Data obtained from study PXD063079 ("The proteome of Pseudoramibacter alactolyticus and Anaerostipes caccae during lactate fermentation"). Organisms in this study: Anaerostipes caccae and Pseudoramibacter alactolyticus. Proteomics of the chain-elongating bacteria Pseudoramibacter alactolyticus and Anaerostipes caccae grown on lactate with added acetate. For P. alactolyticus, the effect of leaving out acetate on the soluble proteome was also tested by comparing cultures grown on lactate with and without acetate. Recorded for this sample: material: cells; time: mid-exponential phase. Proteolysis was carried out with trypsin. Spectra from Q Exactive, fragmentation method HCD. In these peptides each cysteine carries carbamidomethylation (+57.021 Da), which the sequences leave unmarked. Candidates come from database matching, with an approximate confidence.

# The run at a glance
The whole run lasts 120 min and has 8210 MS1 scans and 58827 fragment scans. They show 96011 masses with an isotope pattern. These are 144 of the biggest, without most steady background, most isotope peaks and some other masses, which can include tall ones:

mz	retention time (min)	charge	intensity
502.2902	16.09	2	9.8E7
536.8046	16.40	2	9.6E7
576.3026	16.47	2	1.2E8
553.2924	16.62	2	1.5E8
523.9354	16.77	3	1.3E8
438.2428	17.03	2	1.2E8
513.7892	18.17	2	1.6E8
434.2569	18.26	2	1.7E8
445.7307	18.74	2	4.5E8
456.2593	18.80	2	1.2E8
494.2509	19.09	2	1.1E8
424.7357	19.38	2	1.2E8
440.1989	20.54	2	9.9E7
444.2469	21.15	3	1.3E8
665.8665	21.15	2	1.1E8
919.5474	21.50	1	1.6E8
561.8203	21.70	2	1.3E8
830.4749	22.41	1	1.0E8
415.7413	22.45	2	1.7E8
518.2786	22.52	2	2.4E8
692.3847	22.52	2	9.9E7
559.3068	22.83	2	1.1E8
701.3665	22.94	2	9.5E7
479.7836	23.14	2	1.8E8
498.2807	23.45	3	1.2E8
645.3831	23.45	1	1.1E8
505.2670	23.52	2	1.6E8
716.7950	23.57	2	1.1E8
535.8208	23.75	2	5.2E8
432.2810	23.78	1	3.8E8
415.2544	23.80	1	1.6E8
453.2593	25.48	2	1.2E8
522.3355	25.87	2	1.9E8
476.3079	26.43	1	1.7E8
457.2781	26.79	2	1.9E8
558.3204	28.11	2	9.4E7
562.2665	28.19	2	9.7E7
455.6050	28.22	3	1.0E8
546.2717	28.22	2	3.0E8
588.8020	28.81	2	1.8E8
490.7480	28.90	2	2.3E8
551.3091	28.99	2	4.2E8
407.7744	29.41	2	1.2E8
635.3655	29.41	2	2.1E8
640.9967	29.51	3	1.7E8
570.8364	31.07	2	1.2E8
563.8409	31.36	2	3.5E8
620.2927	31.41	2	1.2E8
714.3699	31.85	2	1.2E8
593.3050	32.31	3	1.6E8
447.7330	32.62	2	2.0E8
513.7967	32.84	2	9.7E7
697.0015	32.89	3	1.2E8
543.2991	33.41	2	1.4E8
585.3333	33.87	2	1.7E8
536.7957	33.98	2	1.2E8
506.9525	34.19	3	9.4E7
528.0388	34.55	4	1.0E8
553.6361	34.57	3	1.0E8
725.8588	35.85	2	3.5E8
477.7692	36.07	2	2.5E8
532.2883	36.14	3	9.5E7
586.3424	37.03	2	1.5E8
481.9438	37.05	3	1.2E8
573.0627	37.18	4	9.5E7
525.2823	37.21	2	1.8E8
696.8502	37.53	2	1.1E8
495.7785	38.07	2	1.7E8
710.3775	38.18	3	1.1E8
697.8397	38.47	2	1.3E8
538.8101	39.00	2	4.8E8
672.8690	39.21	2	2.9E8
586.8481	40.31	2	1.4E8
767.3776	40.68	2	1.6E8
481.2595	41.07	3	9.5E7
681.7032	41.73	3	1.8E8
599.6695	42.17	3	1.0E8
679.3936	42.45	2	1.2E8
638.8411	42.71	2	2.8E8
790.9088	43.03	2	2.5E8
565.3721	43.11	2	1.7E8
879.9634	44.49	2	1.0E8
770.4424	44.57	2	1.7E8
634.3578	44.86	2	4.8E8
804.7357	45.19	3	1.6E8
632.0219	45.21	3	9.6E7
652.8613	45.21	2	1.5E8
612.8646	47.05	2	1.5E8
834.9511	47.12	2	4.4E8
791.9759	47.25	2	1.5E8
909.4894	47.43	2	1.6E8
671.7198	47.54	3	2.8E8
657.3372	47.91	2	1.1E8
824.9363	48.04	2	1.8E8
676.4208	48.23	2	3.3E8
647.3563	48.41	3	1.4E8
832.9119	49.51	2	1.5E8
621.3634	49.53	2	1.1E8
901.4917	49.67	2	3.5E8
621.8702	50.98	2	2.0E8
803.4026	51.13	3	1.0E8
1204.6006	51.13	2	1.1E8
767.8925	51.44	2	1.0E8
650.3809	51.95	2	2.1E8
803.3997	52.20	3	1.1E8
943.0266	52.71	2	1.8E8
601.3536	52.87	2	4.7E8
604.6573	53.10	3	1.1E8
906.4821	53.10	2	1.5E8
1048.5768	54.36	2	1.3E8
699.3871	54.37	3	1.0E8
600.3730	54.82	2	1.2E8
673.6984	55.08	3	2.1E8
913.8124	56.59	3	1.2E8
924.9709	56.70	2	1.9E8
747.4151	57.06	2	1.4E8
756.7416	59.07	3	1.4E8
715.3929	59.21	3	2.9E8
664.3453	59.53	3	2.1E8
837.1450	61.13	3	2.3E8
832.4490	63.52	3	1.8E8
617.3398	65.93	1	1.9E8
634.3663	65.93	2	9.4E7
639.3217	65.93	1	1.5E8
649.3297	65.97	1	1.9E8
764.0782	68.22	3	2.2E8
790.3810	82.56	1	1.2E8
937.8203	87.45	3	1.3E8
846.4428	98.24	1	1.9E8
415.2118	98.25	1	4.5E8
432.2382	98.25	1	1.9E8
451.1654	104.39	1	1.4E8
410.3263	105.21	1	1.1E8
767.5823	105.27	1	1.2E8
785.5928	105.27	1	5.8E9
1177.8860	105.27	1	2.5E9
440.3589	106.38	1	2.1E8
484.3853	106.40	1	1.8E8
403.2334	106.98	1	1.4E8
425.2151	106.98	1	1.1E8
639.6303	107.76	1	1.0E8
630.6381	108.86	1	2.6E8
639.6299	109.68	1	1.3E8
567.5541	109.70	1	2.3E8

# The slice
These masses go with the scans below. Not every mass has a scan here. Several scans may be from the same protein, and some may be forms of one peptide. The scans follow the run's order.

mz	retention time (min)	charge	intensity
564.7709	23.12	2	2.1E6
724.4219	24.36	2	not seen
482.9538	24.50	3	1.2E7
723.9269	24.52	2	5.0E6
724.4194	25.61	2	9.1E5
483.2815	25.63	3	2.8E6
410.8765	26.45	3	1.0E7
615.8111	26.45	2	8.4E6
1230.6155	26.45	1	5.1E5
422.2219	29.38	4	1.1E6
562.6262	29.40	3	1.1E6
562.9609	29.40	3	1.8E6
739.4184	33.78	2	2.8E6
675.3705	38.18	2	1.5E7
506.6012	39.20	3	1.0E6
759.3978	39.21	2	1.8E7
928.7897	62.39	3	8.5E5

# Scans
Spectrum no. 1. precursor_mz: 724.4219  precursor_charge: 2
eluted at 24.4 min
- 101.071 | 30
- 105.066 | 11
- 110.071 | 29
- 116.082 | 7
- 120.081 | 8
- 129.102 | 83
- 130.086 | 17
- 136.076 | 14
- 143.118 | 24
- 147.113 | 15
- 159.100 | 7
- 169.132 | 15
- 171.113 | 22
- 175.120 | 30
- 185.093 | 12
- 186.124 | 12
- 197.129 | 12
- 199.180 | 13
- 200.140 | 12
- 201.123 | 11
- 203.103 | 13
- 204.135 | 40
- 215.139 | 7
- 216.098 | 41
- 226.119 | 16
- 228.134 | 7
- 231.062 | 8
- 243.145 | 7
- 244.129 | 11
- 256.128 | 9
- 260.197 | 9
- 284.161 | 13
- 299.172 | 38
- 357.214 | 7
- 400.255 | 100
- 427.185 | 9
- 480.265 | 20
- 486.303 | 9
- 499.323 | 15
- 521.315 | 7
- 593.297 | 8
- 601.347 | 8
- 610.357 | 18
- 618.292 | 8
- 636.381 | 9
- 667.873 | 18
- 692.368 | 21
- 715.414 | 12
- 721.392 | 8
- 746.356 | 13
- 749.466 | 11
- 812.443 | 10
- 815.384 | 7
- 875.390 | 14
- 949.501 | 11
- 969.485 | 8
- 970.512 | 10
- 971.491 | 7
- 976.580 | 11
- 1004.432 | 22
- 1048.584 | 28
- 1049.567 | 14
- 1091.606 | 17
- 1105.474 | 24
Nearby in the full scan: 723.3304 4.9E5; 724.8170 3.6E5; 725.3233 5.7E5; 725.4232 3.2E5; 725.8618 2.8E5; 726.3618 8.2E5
Proposed sequence: LDKN(+0.98)NIIHVPVGK
Reliability: 95%
Lower-ranked matches: LDKNN(+0.98)IIHVPVGK - 5%
The doubt is over which residue is modified.
Protein: Large ribosomal subunit protein uL1 (rplA, B0MHB1, Anaerostipes caccae)
Peak labels for the leading candidate:
ion	m/z
y1	147.113
y2	204.135
y4	400.255
y5	499.323
y6	636.381
y7	749.466
y9	976.580
y10	1091.606
y11^2+	610.357
y12^2+	667.873
b3	357.214
b7	812.443
b8	949.501
b9	1048.584
y1-18	129.102
y1-17	130.086
y2-18	186.124
a2	201.123
prec-18^2+	715.414
imm(H)	110.071

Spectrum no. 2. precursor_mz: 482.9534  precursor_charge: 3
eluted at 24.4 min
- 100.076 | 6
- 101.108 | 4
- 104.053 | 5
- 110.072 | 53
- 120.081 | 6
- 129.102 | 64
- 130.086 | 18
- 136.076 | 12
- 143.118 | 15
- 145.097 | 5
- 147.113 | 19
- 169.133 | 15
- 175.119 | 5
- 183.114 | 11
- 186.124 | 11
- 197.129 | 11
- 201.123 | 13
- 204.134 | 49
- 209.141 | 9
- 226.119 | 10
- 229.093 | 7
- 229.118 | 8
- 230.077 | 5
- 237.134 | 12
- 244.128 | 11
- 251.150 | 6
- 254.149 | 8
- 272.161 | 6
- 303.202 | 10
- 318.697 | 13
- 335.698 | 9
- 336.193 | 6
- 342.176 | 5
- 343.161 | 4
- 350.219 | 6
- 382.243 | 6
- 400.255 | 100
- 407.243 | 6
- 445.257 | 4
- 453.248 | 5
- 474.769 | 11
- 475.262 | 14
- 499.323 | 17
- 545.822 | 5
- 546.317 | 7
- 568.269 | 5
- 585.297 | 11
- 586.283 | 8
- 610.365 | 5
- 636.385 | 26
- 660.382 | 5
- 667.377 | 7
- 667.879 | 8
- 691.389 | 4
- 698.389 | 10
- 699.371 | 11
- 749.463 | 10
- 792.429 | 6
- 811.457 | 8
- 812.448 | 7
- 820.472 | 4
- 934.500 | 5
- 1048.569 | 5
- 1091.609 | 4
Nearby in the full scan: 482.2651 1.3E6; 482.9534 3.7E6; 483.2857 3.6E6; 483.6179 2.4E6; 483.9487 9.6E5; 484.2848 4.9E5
Against scan 1, the neutral mass is about 0.99 Da lighter. Shared peaks include scan 1's y1, y2, y4, y5, y6 and y7. Shifted by that mass, divided by the ion's charge: that scan's b7 to 811.457, y12^2+ to 667.377.
Proposed sequence: LDKNNIIHVPVGK
Reliability: 99%
Lower-ranked matches: nothing close
Protein: Large ribosomal subunit protein uL1 (rplA, B0MHB1, Anaerostipes caccae)
Peak labels:
ion	m/z
y1	147.113
y2	204.134
y3	303.202
y4	400.255
y5	499.323
y6	636.385
y6^2+	318.697
y7	749.463
y10^2+	545.822
y12^2+	667.377
y12^3+	445.257
b2	229.118
b5	585.297
b6	698.389
b7	811.457
b8^2+	474.769
y1-18	129.102
y1-17	130.086
y2-18	186.124
y4-18	382.243
b4-18	453.248
b5-17	568.269
a2	201.123
int. VP-28	169.133
int. VP	197.129
int. HV-28	209.141
int. NN	229.093
int. HV	237.134
int. DK	244.128
int. IH	251.150
int. PVG	254.149
int. NNI	342.176
int. IHV	350.219
imm(K)	101.108
imm(H)	110.072
y12^2+ iso1	667.879

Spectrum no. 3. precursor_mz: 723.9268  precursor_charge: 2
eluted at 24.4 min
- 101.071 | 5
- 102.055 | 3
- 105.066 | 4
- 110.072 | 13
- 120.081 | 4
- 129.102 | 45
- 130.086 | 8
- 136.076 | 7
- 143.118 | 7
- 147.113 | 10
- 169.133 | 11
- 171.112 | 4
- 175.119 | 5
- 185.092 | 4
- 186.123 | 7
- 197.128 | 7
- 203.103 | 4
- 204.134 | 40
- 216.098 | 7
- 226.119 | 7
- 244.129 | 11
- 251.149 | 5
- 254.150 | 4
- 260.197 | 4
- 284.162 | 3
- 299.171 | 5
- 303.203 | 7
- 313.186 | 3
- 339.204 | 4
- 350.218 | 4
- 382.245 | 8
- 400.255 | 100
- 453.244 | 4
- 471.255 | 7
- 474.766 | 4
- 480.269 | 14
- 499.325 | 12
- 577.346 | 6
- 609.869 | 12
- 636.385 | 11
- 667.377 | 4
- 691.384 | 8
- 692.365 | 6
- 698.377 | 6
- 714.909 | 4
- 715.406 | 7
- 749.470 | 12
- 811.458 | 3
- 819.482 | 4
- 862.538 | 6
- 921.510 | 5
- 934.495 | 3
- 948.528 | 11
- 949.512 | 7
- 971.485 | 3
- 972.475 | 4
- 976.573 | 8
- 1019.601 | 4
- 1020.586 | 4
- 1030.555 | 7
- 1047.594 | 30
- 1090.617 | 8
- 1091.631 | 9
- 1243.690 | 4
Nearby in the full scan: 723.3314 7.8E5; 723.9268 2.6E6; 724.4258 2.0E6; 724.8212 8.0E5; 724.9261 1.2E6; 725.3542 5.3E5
Same neutral mass as scan 2, at another charge and at about the same time. The peaks in common include scan 2's y1, y2, y3, y4, y5, y6, y7 and y12^2+.
Proposed sequence: LDKNNIIHVPVGK
Reliability: 99%
Lower-ranked matches: nothing close
Protein: Large ribosomal subunit protein uL1 (rplA, B0MHB1, Anaerostipes caccae)
Peak labels:
ion	m/z
y1	147.113
y2	204.134
y3	303.203
y4	400.255
y5	499.325
y6	636.385
y7	749.470
y8	862.538
y11^2+	609.869
y12^2+	667.377
b4	471.255
b6	698.377
b7	811.458
b8	948.528
b8^2+	474.766
b9	1047.594
y1-18	129.102
y1-17	130.086
y2-18	186.123
y4-18	382.245
b3-18	339.204
b4-18	453.244
b9-17	1030.555
a9	1019.601
prec-18^2+	714.909
prec-17^2+	715.406
int. VP-28	169.133
int. VP	197.128
int. DK	244.129
int. IH	251.149
int. PVG	254.150
int. IHV	350.218
imm(H)	110.072

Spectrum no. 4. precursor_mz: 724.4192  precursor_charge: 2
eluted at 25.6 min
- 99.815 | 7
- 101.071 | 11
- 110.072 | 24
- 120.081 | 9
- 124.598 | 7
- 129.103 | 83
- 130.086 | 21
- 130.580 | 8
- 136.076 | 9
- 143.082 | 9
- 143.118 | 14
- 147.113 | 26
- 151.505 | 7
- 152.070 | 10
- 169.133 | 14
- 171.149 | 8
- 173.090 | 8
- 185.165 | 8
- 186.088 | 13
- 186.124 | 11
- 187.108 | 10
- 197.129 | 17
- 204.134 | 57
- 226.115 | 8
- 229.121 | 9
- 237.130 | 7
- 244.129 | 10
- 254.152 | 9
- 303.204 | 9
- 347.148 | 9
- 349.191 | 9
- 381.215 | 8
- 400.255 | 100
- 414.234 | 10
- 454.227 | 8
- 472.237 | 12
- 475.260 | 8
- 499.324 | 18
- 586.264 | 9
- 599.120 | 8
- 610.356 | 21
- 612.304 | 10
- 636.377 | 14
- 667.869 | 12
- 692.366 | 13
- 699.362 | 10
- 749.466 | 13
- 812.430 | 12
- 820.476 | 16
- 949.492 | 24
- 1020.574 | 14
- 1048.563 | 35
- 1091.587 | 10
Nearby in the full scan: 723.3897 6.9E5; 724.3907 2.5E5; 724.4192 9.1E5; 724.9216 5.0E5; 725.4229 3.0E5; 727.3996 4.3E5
Same precursor as scan 1. Recurring here: scan 1's y1, y2, y4, y5, y6, y7, y11^2+ and y12^2+.
Proposed sequence: LDKN(+0.98)NIIHVPVGK
Reliability: 95%
Lower-ranked matches: nothing close
Protein: Large ribosomal subunit protein uL1 (rplA, B0MHB1, Anaerostipes caccae)
Peak labels:
ion	m/z
y1	147.113
y2	204.134
y3	303.204
y4	400.255
y5	499.324
y6	636.377
y7	749.466
y11^2+	610.356
y12^2+	667.869
b2	229.121
b4	472.237
b6	699.362
b8	949.492
b8^2+	475.260
b9	1048.563
y1-18	129.103
y1-17	130.086
y2-18	186.124
y2-17	187.108
b4-18	454.227
int. VP-28	169.133
int. VP	197.129
int. DK	244.129
int. PVG	254.152
imm(H)	110.072

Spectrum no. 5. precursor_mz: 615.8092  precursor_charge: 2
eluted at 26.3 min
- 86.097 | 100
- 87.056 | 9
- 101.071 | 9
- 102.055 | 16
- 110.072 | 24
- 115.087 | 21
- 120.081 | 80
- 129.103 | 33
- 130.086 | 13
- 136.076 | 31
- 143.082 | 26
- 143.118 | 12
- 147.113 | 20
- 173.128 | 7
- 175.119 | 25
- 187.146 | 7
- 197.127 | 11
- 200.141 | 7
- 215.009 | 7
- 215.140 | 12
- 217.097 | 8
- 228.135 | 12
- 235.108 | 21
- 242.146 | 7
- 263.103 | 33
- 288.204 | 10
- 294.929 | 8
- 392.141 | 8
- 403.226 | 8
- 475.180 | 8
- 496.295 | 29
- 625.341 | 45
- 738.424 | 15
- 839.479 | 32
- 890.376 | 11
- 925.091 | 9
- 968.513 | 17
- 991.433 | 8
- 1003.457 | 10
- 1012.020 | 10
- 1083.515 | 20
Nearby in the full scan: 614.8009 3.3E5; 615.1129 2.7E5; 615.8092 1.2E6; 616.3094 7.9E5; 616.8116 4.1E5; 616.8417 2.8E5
Proposed sequence: FDETIEAHLR
Reliability: 99%
Lower-ranked matches: nothing close
Protein: Large ribosomal subunit protein uL1 (rplA, B0MHB1, Anaerostipes caccae)
Peak labels:
ion	m/z
y1	175.119
y2	288.204
y4	496.295
y5	625.341
y6	738.424
y7	839.479
y8	968.513
b2	263.103
b3	392.141
b4-18	475.180
a2	235.108
int. TI-28	187.146
int. TI-18	197.127
int. TI	215.140
imm(L/I)	86.097
imm(E)	102.055
imm(H)	110.072
imm(F)	120.081

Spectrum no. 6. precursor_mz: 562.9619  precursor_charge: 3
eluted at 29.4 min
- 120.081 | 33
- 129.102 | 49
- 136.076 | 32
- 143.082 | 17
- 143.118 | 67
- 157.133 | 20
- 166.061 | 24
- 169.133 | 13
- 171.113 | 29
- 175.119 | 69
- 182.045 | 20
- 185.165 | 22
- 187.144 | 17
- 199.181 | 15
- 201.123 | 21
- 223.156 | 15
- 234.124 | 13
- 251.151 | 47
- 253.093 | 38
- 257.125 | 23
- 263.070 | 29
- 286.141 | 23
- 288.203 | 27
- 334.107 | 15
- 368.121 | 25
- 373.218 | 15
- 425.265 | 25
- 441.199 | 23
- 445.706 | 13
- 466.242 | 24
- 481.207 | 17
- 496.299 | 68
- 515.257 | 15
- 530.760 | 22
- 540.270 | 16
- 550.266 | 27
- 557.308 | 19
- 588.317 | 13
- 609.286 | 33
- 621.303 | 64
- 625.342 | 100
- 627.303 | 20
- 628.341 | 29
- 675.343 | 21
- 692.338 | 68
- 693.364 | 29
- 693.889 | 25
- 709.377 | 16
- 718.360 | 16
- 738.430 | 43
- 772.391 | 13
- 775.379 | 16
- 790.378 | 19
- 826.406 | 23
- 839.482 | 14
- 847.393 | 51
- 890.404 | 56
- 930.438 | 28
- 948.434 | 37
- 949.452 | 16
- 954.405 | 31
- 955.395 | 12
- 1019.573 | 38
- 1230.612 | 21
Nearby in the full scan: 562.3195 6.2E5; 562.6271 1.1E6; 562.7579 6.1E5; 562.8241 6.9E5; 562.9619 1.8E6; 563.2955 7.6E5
Proposed sequence: AANAKFDETIEAHLR as its M+1 isotope
Reliability: 99%
Lower-ranked matches: nothing close
Protein: Large ribosomal subunit protein uL1 (rplA, B0MHB1, Anaerostipes caccae)
Peak labels:
ion	m/z
y1	175.119
y2	288.203
y3	425.265
y4	496.299
y5	625.342
y6	738.430
y7	839.482
y10	1230.612
y13^2+	772.391
b2	143.082
b3	257.125
b7	718.360
b8	847.393
b9	948.434
b9-18	930.438
imm(F)	120.081

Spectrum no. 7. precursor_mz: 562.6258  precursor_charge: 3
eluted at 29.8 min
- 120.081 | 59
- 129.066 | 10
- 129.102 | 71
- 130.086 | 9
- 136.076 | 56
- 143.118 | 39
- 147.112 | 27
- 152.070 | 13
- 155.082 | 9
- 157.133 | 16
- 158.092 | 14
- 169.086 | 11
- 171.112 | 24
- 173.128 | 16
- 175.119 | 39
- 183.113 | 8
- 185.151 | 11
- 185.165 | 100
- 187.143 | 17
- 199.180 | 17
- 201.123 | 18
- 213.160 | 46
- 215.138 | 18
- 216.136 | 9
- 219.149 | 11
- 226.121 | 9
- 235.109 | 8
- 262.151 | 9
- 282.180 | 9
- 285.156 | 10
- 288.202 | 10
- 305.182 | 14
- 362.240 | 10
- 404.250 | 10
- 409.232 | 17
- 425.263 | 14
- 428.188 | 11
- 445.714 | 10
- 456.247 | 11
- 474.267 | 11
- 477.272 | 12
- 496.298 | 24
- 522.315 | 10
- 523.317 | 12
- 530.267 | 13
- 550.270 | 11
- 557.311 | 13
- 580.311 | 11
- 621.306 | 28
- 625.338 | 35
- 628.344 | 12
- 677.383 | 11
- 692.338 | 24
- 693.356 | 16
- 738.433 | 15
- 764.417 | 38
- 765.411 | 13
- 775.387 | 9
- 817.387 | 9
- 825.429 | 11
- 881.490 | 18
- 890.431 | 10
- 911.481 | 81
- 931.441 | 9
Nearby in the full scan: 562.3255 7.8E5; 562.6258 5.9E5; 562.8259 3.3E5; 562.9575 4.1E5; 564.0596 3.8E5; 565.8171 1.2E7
Against scan 5, the neutral mass is about 455.25 Da heavier. Recurring here: that scan's y1, y2, y4, y5 and y6.
Proposed sequence: AANAKFDETIEAHLR
Reliability: 85%
Lower-ranked matches: nothing close
Protein: Large ribosomal subunit protein uL1 (rplA, B0MHB1, Anaerostipes caccae)
Peak labels:
ion	m/z
y1	175.119
y2	288.202
y3	425.263
y4	496.298
y5	625.338
y6	738.433
y1-17	158.092
imm(F)	120.081

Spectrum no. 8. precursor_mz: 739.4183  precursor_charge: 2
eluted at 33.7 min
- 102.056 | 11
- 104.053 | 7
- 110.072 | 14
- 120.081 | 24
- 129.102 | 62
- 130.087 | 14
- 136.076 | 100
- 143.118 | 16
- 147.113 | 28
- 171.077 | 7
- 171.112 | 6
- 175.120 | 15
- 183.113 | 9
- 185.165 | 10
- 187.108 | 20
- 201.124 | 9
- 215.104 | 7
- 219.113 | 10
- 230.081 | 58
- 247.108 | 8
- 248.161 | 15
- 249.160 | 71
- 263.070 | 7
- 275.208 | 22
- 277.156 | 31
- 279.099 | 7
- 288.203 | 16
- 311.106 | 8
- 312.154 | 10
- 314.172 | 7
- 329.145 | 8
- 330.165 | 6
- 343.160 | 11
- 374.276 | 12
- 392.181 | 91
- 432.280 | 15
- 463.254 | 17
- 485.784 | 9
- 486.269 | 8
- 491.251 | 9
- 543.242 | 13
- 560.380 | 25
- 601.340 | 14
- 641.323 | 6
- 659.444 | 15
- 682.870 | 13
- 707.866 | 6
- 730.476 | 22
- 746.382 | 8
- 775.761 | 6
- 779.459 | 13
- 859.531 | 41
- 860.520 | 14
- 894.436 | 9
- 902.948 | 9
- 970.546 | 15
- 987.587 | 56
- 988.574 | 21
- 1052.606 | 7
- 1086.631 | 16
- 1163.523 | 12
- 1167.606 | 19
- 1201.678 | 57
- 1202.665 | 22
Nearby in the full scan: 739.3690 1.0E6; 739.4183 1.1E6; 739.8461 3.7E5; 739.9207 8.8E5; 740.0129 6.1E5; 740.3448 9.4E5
Proposed sequence: LYDVQEAVSVVKK
Reliability: 99%
Lower-ranked matches: nothing close
Protein: Large ribosomal subunit protein uL1 (rplA, B0MHB1, Anaerostipes caccae)
Peak labels:
ion	m/z
y1	147.113
y2	275.208
y3	374.276
y5	560.380
y6	659.444
y7	730.476
y8	859.531
y9	987.587
y10	1086.631
y11	1201.678
y11^2+	601.340
y12^2+	682.870
b2	277.156
b3	392.181
b4	491.251
y1-18	129.102
y1-17	130.087
y9-17	970.546
y9-17^2+	485.784
a2	249.160
a4	463.254
int. AV-28	143.118
int. AV	171.112
int. VS	187.108
int. DV	215.104
int. YD	279.099
int. QEA	329.145
int. DVQ	343.160
imm(E)	102.056
imm(Y)	136.076

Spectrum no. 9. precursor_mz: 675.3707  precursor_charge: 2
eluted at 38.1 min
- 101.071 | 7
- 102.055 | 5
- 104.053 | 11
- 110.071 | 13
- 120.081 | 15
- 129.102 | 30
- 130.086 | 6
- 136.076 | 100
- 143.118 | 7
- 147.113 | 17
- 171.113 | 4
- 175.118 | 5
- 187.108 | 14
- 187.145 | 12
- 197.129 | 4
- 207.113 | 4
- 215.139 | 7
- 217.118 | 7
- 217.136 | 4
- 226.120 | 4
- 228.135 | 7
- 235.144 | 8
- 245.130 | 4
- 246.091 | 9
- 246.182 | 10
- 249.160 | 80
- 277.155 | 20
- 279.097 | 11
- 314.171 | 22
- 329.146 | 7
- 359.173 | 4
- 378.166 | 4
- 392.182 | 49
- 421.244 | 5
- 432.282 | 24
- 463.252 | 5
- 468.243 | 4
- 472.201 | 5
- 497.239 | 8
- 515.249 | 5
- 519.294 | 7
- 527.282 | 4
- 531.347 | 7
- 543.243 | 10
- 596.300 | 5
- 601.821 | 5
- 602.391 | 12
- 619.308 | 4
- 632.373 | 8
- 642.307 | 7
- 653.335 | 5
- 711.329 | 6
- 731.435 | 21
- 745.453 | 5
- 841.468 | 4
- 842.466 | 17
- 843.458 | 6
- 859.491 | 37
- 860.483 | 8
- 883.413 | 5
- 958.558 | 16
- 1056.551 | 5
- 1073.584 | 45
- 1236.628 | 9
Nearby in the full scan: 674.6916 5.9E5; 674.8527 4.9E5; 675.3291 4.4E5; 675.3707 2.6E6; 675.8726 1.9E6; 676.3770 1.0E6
Relative to scan 8, the neutral mass is about 128.10 Da lighter. Recurring here: that scan's b2, b3 and y1. Shifted by that mass: scan 8's y3 to 246.182 (y2 here), y5 to 432.282 (y4 here), y6 to 531.347 (y5 here), y7 to 602.391 (y6 here), y8 to 731.435 (y7 here).
Proposed sequence: LYDVQEAVSVVK
Reliability: 99%
Lower-ranked matches: nothing close
Protein: Large ribosomal subunit protein uL1 (rplA, B0MHB1, Anaerostipes caccae)
Peak labels:
ion	m/z
y1	147.113
y2	246.182
y4	432.282
y5	531.347
y6	602.391
y7	731.435
y8	859.491
y9	958.558
y10	1073.584
b2	277.155
b3	392.182
b5	619.308
y1-18	129.102
y1-17	130.086
y8-17	842.466
y8-18^2+	421.244
y10-17	1056.551
a2	249.160
int. AV-28	143.118
int. AV	171.113
int. VS	187.108
int. VQ	228.135
int. YD	279.097
int. QEA	329.146
int. YDV	378.166
int. DVQE	472.201
imm(Q)	101.071
imm(E)	102.055
imm(Y)	136.076

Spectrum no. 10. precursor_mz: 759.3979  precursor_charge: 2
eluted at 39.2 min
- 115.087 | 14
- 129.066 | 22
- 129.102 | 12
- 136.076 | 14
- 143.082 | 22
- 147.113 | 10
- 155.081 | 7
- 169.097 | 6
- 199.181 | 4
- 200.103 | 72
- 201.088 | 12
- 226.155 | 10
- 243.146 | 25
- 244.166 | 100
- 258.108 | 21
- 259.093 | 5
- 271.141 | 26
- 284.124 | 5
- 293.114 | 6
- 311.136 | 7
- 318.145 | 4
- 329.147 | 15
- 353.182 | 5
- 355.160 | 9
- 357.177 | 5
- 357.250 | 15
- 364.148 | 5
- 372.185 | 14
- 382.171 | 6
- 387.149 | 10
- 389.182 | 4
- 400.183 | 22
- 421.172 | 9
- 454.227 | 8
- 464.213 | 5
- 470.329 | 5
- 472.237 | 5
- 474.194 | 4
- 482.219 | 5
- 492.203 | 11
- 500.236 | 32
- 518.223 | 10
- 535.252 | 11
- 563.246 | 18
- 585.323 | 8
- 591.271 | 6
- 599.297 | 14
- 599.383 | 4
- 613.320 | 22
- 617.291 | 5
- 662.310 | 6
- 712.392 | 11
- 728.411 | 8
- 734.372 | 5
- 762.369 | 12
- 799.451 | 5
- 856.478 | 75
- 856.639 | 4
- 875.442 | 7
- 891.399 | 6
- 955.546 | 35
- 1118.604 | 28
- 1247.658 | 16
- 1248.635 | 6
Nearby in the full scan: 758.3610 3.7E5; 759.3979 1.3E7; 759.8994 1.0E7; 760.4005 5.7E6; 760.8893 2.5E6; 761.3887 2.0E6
Proposed sequence: AAGAEYVGAEELIPK
Reliability: 99%
Lower-ranked matches: nothing close
Protein: Large ribosomal subunit protein uL1 (rplA, B0MHB1, Anaerostipes caccae)
Peak labels:
ion	m/z
y1	147.113
y2	244.166
y3	357.250
y4	470.329
y5	599.383
y6	728.411
y7	799.451
y8	856.478
y9	955.546
y10	1118.604
y11	1247.658
b2	143.082
b3	200.103
b4	271.141
b5	400.183
b6	563.246
b7	662.310
y1-18	129.102
y2-18	226.155
b5-18	382.171
a2	115.087
a4	243.146
a5	372.185
a6	535.252
int. AG	129.066
int. AE	201.088
int. GAE	258.108
int. EE	259.093
int. EY	293.114
int. AGAE	329.147
int. VGAE	357.177
int. AEY	364.148
int. GAEE	387.149
int. GAEY	421.172
imm(Y)	136.076

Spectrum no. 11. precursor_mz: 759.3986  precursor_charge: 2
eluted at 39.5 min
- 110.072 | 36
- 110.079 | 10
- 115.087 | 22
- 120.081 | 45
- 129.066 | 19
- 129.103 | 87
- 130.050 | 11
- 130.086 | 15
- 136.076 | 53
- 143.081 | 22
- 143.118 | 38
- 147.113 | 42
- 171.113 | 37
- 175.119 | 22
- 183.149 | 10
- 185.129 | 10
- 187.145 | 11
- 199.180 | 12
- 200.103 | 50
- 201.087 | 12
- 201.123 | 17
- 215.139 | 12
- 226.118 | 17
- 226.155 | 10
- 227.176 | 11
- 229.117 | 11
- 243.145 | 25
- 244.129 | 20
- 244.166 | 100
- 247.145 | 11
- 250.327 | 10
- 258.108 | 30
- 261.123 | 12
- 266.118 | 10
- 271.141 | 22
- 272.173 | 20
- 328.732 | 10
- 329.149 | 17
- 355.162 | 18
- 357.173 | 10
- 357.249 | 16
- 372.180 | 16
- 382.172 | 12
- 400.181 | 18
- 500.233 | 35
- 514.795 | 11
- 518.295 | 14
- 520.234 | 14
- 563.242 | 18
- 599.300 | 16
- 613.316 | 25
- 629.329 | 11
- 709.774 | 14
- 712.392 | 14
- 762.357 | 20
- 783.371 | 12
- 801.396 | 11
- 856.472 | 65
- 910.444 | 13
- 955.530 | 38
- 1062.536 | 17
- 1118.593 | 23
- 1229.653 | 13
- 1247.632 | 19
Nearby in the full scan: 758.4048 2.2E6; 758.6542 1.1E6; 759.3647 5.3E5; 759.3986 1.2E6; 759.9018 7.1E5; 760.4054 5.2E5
The same precursor as scan 10 and at about the same time. Shared peaks include that scan's b6, y1, y2, y3, y8, y9, y10 and y11.
Proposed sequence: AAGAEYVGAEELIPK
Reliability: 99%
Lower-ranked matches: nothing close
Protein: Large ribosomal subunit protein uL1 (rplA, B0MHB1, Anaerostipes caccae)
Peak labels:
ion	m/z
y1	147.113
y2	244.166
y3	357.249
y8	856.472
y9	955.530
y10	1118.593
y11	1247.632
b2	143.081
b3	200.103
b4	271.141
b5	400.181
b6	563.242
y1-18	129.103
y1-17	130.086
y2-18	226.155
y11-18	1229.653
b5-18	382.172
a2	115.087
a4	243.145
int. GAE	258.108
int. VGAE	357.173
imm(Y)	136.076

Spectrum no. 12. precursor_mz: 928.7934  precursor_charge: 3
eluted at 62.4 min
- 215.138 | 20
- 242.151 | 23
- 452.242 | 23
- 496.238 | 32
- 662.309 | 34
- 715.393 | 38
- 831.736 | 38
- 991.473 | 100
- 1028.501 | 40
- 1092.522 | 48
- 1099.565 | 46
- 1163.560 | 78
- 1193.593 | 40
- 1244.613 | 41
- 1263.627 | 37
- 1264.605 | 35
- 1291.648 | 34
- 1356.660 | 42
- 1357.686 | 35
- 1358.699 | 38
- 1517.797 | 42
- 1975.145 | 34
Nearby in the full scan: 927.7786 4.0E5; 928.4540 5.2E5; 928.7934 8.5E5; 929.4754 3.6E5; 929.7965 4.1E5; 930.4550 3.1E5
Proposed sequence: IQKENWFDFDVVVATPDMM(+15.99)GIVGR as its M+1 isotope
Reliability: 35%
Lower-ranked matches: IQKENWFDFDVVVATPDM(+15.99)MGIVGR as its M+1 isotope - 25%
The doubt is over which residue is modified.
Protein: Large ribosomal subunit protein uL1 (rplA, B0MHB1, Anaerostipes caccae), if the peptide is right
Peak labels for the leading candidate:
ion	m/z
y9	991.473
y9^2+	496.238
y10	1092.522
y11	1163.560
b2	242.151
b10^2+	662.309
y7-64	715.393
y11-64	1099.565
y12-18	1244.613

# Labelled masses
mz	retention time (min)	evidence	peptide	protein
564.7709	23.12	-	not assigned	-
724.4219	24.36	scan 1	LDKN(+0.98)NIIHVPVGK (site uncertain)	rplA
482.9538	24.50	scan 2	LDKNNIIHVPVGK	rplA
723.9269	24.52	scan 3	LDKNNIIHVPVGK	rplA
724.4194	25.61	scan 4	LDKN(+0.98)NIIHVPVGK	rplA
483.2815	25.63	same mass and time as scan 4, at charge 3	LDKN(+0.98)NIIHVPVGK	rplA
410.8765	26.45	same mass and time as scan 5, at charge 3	FDETIEAHLR	rplA
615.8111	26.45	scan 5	FDETIEAHLR	rplA
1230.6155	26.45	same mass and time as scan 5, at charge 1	FDETIEAHLR	rplA
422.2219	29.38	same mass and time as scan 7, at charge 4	AANAKFDETIEAHLR	rplA
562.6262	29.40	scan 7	AANAKFDETIEAHLR	rplA
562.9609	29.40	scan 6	AANAKFDETIEAHLR as its M+1 isotope	rplA
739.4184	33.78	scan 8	LYDVQEAVSVVKK	rplA
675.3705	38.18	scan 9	LYDVQEAVSVVK	rplA
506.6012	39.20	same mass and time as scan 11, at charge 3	AAGAEYVGAEELIPK	rplA
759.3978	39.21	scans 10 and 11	AAGAEYVGAEELIPK	rplA
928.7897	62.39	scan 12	IQKENWFDFDVVVATPDMM(+15.99)GIVGR as its M+1 isotope (only a guess)	rplA, if the peptide is right

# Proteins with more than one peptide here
- Scans 1, 2, 3, 4, 5, 6, 7, 8, 9, 10 and 11: 6 peptides of Large ribosomal subunit protein uL1 (rplA, B0MHB1, Anaerostipes caccae). These scans cover residues 27-54, 96-110 and 173-185 of its 238 residues. Scan 12 may belong here too.